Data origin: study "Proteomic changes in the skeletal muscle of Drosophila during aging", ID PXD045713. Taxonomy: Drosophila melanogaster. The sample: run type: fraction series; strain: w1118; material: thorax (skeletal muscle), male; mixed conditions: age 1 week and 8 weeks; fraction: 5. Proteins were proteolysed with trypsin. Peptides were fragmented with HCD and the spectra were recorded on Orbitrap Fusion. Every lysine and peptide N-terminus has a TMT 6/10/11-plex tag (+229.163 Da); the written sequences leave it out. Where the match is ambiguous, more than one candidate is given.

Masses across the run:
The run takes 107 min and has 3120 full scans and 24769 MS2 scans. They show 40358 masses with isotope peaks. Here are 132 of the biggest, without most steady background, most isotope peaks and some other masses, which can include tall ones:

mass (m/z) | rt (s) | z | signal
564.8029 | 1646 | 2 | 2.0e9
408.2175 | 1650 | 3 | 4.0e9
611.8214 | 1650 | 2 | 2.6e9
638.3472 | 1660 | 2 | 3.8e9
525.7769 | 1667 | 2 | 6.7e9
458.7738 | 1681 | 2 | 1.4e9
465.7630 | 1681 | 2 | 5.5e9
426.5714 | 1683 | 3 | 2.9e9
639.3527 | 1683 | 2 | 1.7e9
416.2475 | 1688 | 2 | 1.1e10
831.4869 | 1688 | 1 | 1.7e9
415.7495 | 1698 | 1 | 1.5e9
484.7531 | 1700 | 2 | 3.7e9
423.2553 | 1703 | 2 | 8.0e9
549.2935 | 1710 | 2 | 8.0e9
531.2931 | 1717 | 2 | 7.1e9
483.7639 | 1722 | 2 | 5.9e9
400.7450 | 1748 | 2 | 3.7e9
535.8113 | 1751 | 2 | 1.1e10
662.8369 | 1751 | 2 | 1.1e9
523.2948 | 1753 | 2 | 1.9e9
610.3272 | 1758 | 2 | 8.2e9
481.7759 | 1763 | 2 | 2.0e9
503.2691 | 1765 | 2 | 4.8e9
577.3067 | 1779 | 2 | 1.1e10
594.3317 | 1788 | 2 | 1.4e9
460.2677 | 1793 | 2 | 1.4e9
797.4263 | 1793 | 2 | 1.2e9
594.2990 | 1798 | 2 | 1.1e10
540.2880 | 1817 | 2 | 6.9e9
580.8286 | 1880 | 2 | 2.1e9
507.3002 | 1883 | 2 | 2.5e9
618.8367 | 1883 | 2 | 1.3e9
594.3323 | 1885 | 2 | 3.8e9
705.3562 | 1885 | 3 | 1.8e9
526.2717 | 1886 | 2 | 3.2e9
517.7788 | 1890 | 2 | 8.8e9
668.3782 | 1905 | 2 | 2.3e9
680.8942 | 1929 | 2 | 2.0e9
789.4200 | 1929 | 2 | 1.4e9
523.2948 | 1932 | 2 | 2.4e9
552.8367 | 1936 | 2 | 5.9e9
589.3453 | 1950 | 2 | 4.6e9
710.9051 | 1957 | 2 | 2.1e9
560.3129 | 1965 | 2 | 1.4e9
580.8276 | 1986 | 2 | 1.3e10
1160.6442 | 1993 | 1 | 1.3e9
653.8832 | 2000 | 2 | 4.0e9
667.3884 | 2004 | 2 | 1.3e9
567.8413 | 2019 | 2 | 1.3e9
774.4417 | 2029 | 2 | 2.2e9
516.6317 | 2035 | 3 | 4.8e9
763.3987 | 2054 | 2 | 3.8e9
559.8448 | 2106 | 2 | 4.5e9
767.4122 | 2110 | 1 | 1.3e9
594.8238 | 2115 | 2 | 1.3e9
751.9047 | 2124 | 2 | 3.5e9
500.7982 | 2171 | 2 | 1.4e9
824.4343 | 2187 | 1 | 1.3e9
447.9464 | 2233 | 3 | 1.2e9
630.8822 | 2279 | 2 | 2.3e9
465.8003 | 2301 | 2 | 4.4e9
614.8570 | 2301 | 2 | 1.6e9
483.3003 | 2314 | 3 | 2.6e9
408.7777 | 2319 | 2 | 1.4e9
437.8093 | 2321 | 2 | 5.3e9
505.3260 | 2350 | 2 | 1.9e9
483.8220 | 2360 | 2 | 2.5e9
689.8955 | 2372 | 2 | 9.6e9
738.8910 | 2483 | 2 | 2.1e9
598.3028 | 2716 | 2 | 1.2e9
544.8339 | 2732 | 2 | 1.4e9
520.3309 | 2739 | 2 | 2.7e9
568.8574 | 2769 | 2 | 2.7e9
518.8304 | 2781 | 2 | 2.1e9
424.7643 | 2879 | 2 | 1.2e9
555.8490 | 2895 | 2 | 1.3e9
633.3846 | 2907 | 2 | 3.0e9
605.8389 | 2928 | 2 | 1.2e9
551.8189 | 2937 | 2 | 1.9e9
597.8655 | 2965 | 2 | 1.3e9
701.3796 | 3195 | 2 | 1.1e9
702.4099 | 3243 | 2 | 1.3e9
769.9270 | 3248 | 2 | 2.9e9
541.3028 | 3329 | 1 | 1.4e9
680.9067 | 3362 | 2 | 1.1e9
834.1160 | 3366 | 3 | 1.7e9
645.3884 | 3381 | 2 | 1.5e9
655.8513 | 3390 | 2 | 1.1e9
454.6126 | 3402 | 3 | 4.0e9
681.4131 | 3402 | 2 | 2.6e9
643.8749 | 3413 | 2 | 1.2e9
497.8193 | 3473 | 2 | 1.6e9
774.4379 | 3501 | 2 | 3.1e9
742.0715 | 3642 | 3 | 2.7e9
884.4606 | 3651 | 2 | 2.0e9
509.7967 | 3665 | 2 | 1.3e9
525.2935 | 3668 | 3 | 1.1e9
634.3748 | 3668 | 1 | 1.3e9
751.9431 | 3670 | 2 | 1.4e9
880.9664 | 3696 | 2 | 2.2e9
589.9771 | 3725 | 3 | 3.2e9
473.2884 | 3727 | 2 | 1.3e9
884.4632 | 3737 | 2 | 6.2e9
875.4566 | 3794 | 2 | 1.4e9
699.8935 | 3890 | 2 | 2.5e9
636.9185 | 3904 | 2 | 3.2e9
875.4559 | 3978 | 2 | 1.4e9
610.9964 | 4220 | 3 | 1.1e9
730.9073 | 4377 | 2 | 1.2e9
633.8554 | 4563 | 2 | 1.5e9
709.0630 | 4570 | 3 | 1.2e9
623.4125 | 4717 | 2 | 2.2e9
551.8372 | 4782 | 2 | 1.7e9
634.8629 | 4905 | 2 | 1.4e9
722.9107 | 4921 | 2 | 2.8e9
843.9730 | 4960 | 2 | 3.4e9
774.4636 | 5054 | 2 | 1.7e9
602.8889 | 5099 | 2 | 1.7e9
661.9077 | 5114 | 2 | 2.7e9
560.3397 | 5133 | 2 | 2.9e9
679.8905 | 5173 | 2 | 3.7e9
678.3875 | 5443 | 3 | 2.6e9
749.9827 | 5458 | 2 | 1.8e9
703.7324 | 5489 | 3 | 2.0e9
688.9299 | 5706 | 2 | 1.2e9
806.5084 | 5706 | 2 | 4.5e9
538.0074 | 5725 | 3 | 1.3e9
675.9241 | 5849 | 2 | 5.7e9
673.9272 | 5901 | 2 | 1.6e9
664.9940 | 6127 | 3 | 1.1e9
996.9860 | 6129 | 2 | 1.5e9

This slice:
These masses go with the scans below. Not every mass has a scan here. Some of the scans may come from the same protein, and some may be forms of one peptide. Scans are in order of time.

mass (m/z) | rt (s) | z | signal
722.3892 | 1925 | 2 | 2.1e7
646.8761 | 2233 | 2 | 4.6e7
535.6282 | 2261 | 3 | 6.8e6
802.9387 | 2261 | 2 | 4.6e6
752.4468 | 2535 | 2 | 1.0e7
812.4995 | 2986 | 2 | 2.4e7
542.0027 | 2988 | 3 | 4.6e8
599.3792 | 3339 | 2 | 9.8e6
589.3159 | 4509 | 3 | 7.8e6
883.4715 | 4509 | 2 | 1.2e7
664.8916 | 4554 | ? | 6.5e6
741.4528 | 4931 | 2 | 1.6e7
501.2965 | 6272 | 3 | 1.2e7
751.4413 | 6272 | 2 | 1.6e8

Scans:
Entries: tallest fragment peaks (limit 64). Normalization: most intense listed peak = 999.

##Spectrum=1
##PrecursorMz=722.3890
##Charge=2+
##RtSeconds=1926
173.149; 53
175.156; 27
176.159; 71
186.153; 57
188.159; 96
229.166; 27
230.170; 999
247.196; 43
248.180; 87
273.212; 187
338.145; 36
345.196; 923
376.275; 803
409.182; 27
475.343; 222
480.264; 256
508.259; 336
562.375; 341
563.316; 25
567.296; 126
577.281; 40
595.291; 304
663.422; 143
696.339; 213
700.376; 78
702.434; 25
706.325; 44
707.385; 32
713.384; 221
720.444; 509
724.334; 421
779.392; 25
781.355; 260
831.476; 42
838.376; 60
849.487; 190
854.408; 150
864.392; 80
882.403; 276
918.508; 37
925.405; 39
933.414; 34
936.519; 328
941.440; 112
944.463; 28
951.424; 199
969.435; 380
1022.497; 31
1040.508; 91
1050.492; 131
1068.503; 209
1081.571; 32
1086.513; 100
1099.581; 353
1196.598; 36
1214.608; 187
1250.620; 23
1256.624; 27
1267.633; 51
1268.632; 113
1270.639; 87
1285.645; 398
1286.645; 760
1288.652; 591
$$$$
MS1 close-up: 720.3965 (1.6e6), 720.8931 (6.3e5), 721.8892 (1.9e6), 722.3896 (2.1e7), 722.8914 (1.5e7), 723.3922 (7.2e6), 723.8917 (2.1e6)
Interpreted peaks: 376.28 [y1]; 475.34 [y2]; 562.38 [y3]; 663.42 [y4]; 720.44 [y5]; 849.49 [y6]; 936.52 [y7]; 1099.58 [y8]; 345.20 [b1]; 508.26 [b2]; 595.29 [b3]; 724.33 [b4]; 781.36 [b5]; 882.40 [b6]; 969.44 [b7]; 1068.50 [b8]; 702.43 [y5-H2O]; 831.48 [y6-H2O]; 918.51 [y7-H2O]; 1081.57 [y8-H2O]; 577.28 [b3-H2O]; 706.33 [b4-H2O]; 864.39 [b6-H2O]; 951.42 [b7-H2O]; 1050.49 [b8-H2O]; 480.26 [a2]; 567.30 [a3]; 696.34 [a4]; 854.41 [a6]; 941.44 [a7]; 1040.51 [a8]; 713.38 [precursor-H2O²⁺]; 230.17 [tag ion]
Top hit: DYSEGTSVK
Chance of being right: 0.99
From: Ras modification protein ERF4 (Dmel\CG5447, A0A0B4KH14)

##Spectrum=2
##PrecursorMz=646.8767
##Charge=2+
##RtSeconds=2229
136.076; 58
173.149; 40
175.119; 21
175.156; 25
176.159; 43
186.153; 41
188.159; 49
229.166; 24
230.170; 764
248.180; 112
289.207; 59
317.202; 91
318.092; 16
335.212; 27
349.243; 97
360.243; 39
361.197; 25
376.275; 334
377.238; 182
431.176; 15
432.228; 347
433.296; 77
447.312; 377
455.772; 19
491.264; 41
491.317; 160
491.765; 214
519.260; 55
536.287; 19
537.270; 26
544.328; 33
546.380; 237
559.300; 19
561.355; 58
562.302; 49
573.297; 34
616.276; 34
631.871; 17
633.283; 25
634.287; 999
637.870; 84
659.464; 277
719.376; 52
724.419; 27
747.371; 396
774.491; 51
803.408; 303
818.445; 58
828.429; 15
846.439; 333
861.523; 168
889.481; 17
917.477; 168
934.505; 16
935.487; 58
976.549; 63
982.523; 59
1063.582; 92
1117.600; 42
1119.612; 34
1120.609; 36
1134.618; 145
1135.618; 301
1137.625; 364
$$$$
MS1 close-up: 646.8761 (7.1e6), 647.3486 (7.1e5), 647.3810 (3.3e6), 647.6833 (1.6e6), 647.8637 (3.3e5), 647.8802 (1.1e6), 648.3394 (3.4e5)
Interpreted peaks: 376.28 [y1]; 447.31 [y2]; 546.38 [y3]; 659.46 [y4]; 774.49 [y5]; 861.52 [y6]; 976.55 [y7]; 317.20 [b1]; 432.23 [b2]; 519.26 [b3]; 634.29 [b4]; 747.37 [b5]; 846.44 [b6]; 917.48 [b7]; 616.28 [b4-H2O]; 828.43 [b6-H2O]; 289.21 [a1]; 491.26 [a3]; 719.38 [a5]; 818.45 [a6]; 889.48 [a7]; 637.87 [precursor-H2O²⁺]; 318.09 [int DSD]; 431.18 [int DSDI]; 230.17 [tag ion]
Top hit: SDSDIVAK
Chance of being right: 0.99
From: U1 small nuclear ribonucleoprotein A (snf, P43332)

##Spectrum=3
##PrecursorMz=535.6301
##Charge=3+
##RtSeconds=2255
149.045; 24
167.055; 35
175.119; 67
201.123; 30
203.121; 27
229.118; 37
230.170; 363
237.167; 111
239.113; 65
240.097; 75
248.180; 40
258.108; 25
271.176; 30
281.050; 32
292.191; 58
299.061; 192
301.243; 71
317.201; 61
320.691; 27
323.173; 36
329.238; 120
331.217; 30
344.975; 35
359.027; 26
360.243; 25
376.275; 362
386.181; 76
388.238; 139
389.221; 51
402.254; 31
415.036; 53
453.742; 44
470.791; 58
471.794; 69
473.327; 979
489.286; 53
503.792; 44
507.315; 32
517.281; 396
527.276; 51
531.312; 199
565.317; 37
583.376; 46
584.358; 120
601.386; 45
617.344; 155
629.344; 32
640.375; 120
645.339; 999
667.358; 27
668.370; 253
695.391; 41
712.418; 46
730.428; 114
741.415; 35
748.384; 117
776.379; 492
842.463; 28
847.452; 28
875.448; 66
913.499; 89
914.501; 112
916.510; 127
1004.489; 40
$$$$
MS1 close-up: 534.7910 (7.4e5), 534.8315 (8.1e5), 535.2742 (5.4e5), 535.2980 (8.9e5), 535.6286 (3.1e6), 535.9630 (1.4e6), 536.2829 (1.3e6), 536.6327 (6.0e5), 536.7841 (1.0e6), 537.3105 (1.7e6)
Interpreted peaks: 376.28 [y1]; 473.33 [y2]; 237.17 [y2²⁺]; 601.39 [y3]; 730.43 [y4]; 317.20 [b1]; 388.24 [b2]; 517.28 [b3]; 645.34 [b4]; 776.38 [b5]; 875.45 [b6]; 1004.49 [b7]; 583.38 [y3-H2O]; 584.36 [y3-NH3]; 712.42 [y4-H2O]; 360.24 [a2]; 489.29 [a3]; 617.34 [a4]; 748.38 [a5]; 847.45 [a6]; 201.12 [int VE-CO]; 229.12 [int VE]; 240.10 [int EQ-H2O]; 258.11 [int EQ]; 230.17 [tag ion]
Top hit: SAEQMVEQPK
Chance of being right: 0.99
From: Ankyrin 2, isoform U (Ank2, M9MRX4)

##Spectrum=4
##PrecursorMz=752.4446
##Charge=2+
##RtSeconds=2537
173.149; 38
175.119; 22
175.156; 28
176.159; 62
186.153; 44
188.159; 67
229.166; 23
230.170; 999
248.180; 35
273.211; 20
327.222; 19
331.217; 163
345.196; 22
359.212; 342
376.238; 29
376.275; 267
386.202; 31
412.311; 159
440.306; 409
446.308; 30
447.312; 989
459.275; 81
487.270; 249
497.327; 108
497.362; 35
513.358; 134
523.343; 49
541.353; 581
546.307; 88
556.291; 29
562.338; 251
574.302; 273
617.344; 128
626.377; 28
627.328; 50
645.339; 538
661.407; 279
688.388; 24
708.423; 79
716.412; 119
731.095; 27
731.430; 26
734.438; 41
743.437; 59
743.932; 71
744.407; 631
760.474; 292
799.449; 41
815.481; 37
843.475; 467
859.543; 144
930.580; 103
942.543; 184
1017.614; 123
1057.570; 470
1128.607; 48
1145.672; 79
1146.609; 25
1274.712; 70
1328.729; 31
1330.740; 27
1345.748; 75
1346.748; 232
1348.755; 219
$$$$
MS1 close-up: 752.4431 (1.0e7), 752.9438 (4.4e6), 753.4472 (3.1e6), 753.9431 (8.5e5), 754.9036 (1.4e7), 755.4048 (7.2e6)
Interpreted peaks: 376.28 [y1]; 447.31 [y2]; 562.34 [y3]; 661.41 [y4]; 760.47 [y5]; 859.54 [y6]; 930.58 [y7]; 1017.61 [y8]; 1145.67 [y9]; 359.21 [b1]; 487.27 [b2]; 574.30 [b3]; 645.34 [b4]; 744.41 [b5]; 843.48 [b6]; 942.54 [b7]; 1057.57 [b8]; 1128.61 [b9]; 556.29 [b3-H2O]; 627.33 [b4-H2O]; 331.22 [a1]; 459.28 [a2]; 546.31 [a3]; 617.34 [a4]; 716.41 [a5]; 815.48 [a6]; 743.44 [precursor-H2O²⁺]; 743.93 [precursor-NH3²⁺]; 386.20 [int QSAV]; 230.17 [tag ion]
Top hit: EQSAVVVDAK
Chance of being right: 0.99
From: Ankyrin 2, isoform U (Ank2, M9MRX4)

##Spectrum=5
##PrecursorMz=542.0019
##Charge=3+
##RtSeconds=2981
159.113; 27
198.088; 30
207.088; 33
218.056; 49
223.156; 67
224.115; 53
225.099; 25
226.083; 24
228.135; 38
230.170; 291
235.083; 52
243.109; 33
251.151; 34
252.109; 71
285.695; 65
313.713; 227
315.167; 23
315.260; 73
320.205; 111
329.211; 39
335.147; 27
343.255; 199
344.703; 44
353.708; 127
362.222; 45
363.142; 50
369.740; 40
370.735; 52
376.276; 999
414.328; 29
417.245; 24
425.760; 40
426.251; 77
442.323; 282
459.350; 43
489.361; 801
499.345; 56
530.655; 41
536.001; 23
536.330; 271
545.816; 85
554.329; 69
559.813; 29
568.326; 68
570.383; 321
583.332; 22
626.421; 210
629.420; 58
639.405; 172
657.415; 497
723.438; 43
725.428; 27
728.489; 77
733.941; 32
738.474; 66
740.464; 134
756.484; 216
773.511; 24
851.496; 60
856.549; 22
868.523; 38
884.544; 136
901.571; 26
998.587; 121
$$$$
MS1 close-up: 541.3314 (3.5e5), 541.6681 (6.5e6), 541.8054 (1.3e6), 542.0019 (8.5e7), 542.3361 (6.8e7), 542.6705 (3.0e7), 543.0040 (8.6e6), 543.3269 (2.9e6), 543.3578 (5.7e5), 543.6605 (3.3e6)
Interpreted peaks: 376.28 [y1]; 489.36 [y2]; 626.42 [y3]; 313.71 [y3²⁺]; 740.46 [y4]; 370.74 [y4²⁺]; 868.52 [y5]; 343.26 [b1]; 442.32 [b2]; 570.38 [b3]; 657.42 [b4]; 756.48 [b5]; 884.54 [b6]; 998.59 [b7]; 568.33 [b8²⁺]; 723.44 [y4-NH3]; 362.22 [y4-NH3²⁺]; 851.50 [y5-NH3]; 426.25 [y5-NH3²⁺]; 583.33 [y8-NH3²⁺]; 639.41 [b4-H2O]; 738.47 [b5-H2O]; 559.81 [b8-NH3²⁺]; 315.26 [a1]; 414.33 [a2]; 629.42 [a4]; 728.49 [a5]; 856.55 [a6]; 536.00 [precursor-H2O³⁺]; 536.33 [precursor-NH3³⁺]; 223.16 [int HI-CO]; 224.12 [int NH-CO]; 228.14 [int VQ]; 243.11 [int QN]; 251.15 [int HI]; 252.11 [int NH]; 315.17 [int VQS]; 230.17 [tag ion]
Top hit: LVQSVQNHIK
Chance of being right: 0.99
From: Thioredoxin reductase 1, mitochondrial (Trxr1, P91938)

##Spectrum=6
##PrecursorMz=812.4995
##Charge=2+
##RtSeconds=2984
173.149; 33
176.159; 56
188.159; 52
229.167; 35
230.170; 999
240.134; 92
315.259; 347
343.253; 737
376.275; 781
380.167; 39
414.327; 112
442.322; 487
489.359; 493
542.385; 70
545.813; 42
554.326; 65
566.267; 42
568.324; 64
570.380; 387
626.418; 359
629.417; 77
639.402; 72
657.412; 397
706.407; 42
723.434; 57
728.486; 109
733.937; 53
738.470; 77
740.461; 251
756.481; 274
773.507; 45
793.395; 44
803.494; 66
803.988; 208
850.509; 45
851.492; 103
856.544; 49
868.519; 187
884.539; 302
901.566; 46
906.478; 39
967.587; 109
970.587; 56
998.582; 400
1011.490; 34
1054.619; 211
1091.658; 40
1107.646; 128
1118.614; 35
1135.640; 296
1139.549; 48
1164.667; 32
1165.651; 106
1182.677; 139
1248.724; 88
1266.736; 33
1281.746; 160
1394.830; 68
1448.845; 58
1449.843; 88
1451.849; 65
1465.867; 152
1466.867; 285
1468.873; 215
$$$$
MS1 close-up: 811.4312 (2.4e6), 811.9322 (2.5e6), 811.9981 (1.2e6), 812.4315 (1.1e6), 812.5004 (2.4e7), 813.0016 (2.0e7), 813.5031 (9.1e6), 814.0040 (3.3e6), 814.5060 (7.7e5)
The same neutral mass as scan 5, at another charge and at about the same time. Shared peaks include scan 5's b6, b7, b8²⁺, y1, y2, y3, y4 and y5.
Interpreted peaks: 376.28 [y1]; 489.36 [y2]; 626.42 [y3]; 740.46 [y4]; 868.52 [y5]; 967.59 [y6]; 1054.62 [y7]; 1182.68 [y8]; 1281.75 [y9]; 343.25 [b1]; 442.32 [b2]; 570.38 [b3]; 657.41 [b4]; 756.48 [b5]; 884.54 [b6]; 998.58 [b7]; 1135.64 [b8]; 568.32 [b8²⁺]; 1248.72 [b9]; 723.43 [y4-NH3]; 851.49 [y5-NH3]; 1164.67 [y8-H2O]; 1165.65 [y8-NH3]; 639.40 [b4-H2O]; 738.47 [b5-H2O]; 1118.61 [b8-NH3]; 315.26 [a1]; 414.33 [a2]; 542.39 [a3]; 629.42 [a4]; 728.49 [a5]; 856.54 [a6]; 970.59 [a7]; 1107.65 [a8]; 803.49 [precursor-H2O²⁺]; 803.99 [precursor-NH3²⁺]; 380.17 [int QNH]; 230.17 [tag ion]
Top hit: LVQSVQNHIK
Chance of being right: 0.99
From: Thioredoxin reductase 1, mitochondrial (Trxr1, P91938)

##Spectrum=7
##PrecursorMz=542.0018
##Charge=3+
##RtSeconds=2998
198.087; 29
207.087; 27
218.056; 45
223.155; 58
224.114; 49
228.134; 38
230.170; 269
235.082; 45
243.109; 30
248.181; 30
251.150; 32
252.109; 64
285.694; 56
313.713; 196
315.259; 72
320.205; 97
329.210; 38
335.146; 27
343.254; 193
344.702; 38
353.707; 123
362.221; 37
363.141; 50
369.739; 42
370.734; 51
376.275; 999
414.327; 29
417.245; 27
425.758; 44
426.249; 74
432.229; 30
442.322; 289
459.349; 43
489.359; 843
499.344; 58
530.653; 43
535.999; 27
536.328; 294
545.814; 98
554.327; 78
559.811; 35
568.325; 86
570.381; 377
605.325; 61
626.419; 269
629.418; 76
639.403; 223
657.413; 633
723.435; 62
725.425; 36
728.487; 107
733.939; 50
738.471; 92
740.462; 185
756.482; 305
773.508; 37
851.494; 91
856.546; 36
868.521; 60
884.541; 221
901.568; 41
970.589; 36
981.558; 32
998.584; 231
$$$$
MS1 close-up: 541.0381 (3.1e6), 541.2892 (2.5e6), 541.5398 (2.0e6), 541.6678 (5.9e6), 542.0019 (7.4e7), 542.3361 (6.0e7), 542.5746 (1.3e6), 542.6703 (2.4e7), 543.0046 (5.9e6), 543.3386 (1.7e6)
The same precursor as scan 5 and at about the same time. Recurring here: scan 5's b8²⁺, y1, y2, y3, y3²⁺, y4, y4²⁺ and y5.
Interpreted peaks: 376.28 [y1]; 489.36 [y2]; 626.42 [y3]; 313.71 [y3²⁺]; 740.46 [y4]; 370.73 [y4²⁺]; 868.52 [y5]; 343.25 [b1]; 442.32 [b2]; 570.38 [b3]; 657.41 [b4]; 756.48 [b5]; 884.54 [b6]; 998.58 [b7]; 568.33 [b8²⁺]; 723.44 [y4-NH3]; 362.22 [y4-NH3²⁺]; 851.49 [y5-NH3]; 426.25 [y5-NH3²⁺]; 639.40 [b4-H2O]; 738.47 [b5-H2O]; 981.56 [b7-NH3]; 559.81 [b8-NH3²⁺]; 315.26 [a1]; 414.33 [a2]; 629.42 [a4]; 728.49 [a5]; 856.55 [a6]; 970.59 [a7]; 536.00 [precursor-H2O³⁺]; 536.33 [precursor-NH3³⁺]; 223.16 [int HI-CO]; 224.11 [int NH-CO]; 228.13 [int VQ]; 243.11 [int QN]; 251.15 [int HI]; 252.11 [int NH]; 230.17 [tag ion]
Top hit: LVQSVQNHIK
Chance of being right: 0.99
From: Thioredoxin reductase 1, mitochondrial (Trxr1, P91938)

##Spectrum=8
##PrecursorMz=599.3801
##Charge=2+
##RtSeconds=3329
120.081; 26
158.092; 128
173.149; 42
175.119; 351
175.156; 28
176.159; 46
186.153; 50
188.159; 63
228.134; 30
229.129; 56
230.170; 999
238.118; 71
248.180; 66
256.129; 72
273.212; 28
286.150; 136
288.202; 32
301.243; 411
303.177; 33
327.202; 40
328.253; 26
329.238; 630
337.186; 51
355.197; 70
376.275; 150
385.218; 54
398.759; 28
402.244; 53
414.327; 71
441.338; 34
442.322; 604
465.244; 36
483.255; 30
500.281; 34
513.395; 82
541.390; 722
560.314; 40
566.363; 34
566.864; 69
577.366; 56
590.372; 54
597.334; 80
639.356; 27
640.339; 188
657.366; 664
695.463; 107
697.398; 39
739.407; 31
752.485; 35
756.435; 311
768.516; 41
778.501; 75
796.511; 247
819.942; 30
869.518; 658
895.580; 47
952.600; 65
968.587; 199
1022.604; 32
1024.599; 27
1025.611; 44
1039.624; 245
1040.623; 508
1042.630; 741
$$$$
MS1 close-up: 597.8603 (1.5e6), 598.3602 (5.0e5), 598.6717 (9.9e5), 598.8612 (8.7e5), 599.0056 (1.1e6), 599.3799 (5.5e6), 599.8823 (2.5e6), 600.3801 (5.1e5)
Interpreted peaks: 175.12 [y1]; 303.18 [y3]; 402.24 [y4]; 560.31 [y6]; 657.37 [y7]; 756.44 [y8]; 869.52 [y9]; 329.24 [b1]; 442.32 [b2]; 541.39 [b3]; 695.46 [b5]; 796.51 [b6]; 895.58 [b7]; 952.60 [b8]; 158.09 [y1-NH3]; 229.13 [y2-NH3]; 286.15 [y3-NH3]; 385.22 [y4-NH3]; 639.36 [y7-H2O]; 640.34 [y7-NH3]; 739.41 [y8-NH3]; 778.50 [b6-H2O]; 301.24 [a1]; 414.33 [a2]; 513.40 [a3]; 768.52 [a6]; 590.37 [precursor-H2O²⁺]; 228.13 [int VGA]; 238.12 [int PGT-H2O]; 256.13 [int PGT]; 355.20 [int VPGT]; 483.26 [int PGTVGA]; 230.17 [tag ion]
Top hit: VIVPGTVGAR
Chance of being right: 0.99
From: Sulfite oxidase, mitochondrial (shop, Q9VWP4)

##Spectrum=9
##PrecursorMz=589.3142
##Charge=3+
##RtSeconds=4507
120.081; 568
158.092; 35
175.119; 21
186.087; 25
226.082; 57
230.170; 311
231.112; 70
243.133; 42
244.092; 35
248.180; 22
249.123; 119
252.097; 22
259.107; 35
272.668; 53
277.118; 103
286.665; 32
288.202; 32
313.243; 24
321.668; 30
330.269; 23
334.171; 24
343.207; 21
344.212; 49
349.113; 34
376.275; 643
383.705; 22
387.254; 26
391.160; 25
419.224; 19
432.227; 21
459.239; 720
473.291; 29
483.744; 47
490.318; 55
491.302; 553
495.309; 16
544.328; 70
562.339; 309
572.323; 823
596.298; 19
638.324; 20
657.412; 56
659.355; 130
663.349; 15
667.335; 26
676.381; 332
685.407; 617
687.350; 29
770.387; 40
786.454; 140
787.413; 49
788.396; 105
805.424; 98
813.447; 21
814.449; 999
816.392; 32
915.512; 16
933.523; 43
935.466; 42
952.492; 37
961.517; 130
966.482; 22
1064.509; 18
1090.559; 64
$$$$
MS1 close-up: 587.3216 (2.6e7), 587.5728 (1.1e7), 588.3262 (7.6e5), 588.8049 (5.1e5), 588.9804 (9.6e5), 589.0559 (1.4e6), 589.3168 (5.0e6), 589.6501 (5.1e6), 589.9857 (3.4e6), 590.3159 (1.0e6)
Interpreted peaks: 376.28 [y1]; 491.30 [y2]; 562.34 [y3]; 676.38 [y4]; 805.42 [y5]; 952.49 [y6]; 344.21 [b1]; 459.24 [b2]; 572.32 [b3]; 685.41 [b4]; 814.45 [b5]; 961.52 [b6]; 1090.56 [b7]; 473.29 [y2-H2O]; 272.67 [y3-H2O²⁺]; 659.36 [y4-NH3]; 787.41 [y5-H2O]; 788.40 [y5-NH3]; 935.47 [y6-NH3]; 1064.51 [y7-NH3]; 544.33 [a3]; 657.41 [a4]; 786.45 [a5]; 933.52 [a6]; 158.09 [int NA-CO]; 186.09 [int NA]; 226.08 [int EN-H2O]; 243.13 [int LE]; 244.09 [int EN]; 249.12 [int EF-CO]; 259.11 [int EF-H2O]; 277.12 [int EF]; 391.16 [int FEN]; 120.08 [immonium F]; 230.17 [tag ion]
Top hit: NDILEFENADK
Chance of being right: 0.99
From: Ankyrin 2, isoform U (Ank2, M9MRX4)

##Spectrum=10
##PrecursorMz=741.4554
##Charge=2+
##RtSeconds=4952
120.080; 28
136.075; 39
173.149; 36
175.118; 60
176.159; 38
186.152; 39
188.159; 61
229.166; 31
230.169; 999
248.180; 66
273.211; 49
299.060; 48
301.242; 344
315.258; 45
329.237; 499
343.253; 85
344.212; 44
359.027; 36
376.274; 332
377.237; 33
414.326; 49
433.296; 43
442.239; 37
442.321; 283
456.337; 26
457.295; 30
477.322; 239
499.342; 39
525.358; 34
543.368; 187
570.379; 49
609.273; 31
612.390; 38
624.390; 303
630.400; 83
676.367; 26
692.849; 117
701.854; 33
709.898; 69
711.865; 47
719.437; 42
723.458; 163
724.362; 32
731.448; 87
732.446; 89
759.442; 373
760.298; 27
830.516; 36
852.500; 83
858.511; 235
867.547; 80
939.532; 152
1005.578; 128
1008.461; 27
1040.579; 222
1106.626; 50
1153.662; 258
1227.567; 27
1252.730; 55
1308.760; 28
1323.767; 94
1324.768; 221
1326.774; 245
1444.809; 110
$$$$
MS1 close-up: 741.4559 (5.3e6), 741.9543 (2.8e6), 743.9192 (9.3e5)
Interpreted peaks: 376.27 [y1]; 477.32 [y2]; 624.39 [y3]; 723.46 [y4]; 852.50 [y5]; 939.53 [y6]; 1040.58 [y7]; 1153.66 [y8]; 329.24 [b1]; 442.32 [b2]; 543.37 [b3]; 630.40 [b4]; 759.44 [b5]; 858.51 [b6]; 1005.58 [b7]; 1106.63 [b8]; 525.36 [b3-H2O]; 612.39 [b4-H2O]; 301.24 [a1]; 414.33 [a2]; 731.45 [a5]; 830.52 [a6]; 732.45 [precursor-H2O²⁺]; 120.08 [immonium F]; 230.17 [tag ion]
Top hit: VLTSEVFTK
Chance of being right: 0.90
From: Ankyrin 2, isoform U (Ank2, M9MRX4)

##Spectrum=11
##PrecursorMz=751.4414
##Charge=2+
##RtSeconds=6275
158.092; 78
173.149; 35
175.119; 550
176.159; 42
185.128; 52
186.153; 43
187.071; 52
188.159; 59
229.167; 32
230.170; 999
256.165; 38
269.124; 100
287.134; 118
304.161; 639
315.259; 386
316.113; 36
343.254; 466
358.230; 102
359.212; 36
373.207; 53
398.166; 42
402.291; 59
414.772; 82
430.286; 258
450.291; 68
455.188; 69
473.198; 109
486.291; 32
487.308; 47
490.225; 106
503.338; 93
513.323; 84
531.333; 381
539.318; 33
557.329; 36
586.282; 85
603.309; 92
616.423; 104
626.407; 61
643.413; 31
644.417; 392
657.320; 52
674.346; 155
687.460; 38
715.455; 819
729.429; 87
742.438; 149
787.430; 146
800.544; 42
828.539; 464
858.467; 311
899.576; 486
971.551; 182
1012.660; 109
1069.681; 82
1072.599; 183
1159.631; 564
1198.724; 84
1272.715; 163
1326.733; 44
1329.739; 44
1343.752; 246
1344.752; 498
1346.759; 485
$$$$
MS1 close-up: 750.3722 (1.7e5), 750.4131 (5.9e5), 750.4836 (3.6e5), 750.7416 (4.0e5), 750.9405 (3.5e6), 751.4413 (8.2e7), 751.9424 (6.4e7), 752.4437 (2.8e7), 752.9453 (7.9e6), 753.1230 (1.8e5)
Interpreted peaks: 175.12 [y1]; 304.16 [y2]; 490.23 [y4]; 603.31 [y5]; 674.35 [y6]; 787.43 [y7]; 858.47 [y8]; 971.55 [y9]; 1072.60 [y10]; 1159.63 [y11]; 343.25 [b1]; 430.29 [b2]; 531.33 [b3]; 644.42 [b4]; 715.46 [b5]; 828.54 [b6]; 899.58 [b7]; 1012.66 [b8]; 1069.68 [b9]; 1198.72 [b10]; 158.09 [y1-NH3]; 287.13 [y2-NH3]; 473.20 [y4-NH3]; 586.28 [y5-NH3]; 657.32 [y6-NH3]; 513.32 [b3-H2O]; 626.41 [b4-H2O]; 315.26 [a1]; 402.29 [a2]; 503.34 [a3]; 616.42 [a4]; 687.46 [a5]; 800.54 [a6]; 742.44 [precursor-H2O²⁺]; 185.13 [int IA]; 187.07 [int GE]; 256.17 [int ALA]; 316.11 [int GEE]; 373.21 [int STIA]; 230.17 [tag ion]
Top hit: LSTIALALGEER
Chance of being right: 0.99
From: Serine/threonine-protein phosphatase PP2A 65 kDa regulatory subunit (Pp2A-29B, P36179)

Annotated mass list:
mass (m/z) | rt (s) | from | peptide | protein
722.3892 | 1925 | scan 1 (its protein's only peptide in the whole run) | DYSEGTSVK | Ras modification protein ERF4 (A0A0B4KH14) (rests on one peptide)
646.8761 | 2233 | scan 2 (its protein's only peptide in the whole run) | SDSDIVAK | snf (rests on one peptide)
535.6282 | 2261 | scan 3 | SAEQMVEQPK | Ank2
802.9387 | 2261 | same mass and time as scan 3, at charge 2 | SAEQMVEQPK | Ank2
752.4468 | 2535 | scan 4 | EQSAVVVDAK | Ank2
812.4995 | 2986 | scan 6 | LVQSVQNHIK | Trxr1
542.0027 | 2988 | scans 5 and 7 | LVQSVQNHIK | Trxr1
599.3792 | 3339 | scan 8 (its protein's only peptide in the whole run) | VIVPGTVGAR | shop (rests on one peptide)
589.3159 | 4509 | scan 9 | NDILEFENADK | Ank2
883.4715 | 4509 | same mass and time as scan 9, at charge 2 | NDILEFENADK | Ank2
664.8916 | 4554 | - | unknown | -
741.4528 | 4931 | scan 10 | VLTSEVFTK | Ank2
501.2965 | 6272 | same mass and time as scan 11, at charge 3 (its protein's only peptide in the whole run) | LSTIALALGEER | Pp2A-29B (rests on one peptide)
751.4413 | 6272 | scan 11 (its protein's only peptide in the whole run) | LSTIALALGEER | Pp2A-29B (rests on one peptide)

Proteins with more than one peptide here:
- Scans 3, 4, 9 and 10: 4 peptides of Ankyrin 2, isoform U (Ank2, M9MRX4). These scans cover residues 2193-2202, 2486-2495, 11474-11482 and 12163-12173 of its 13559 residues.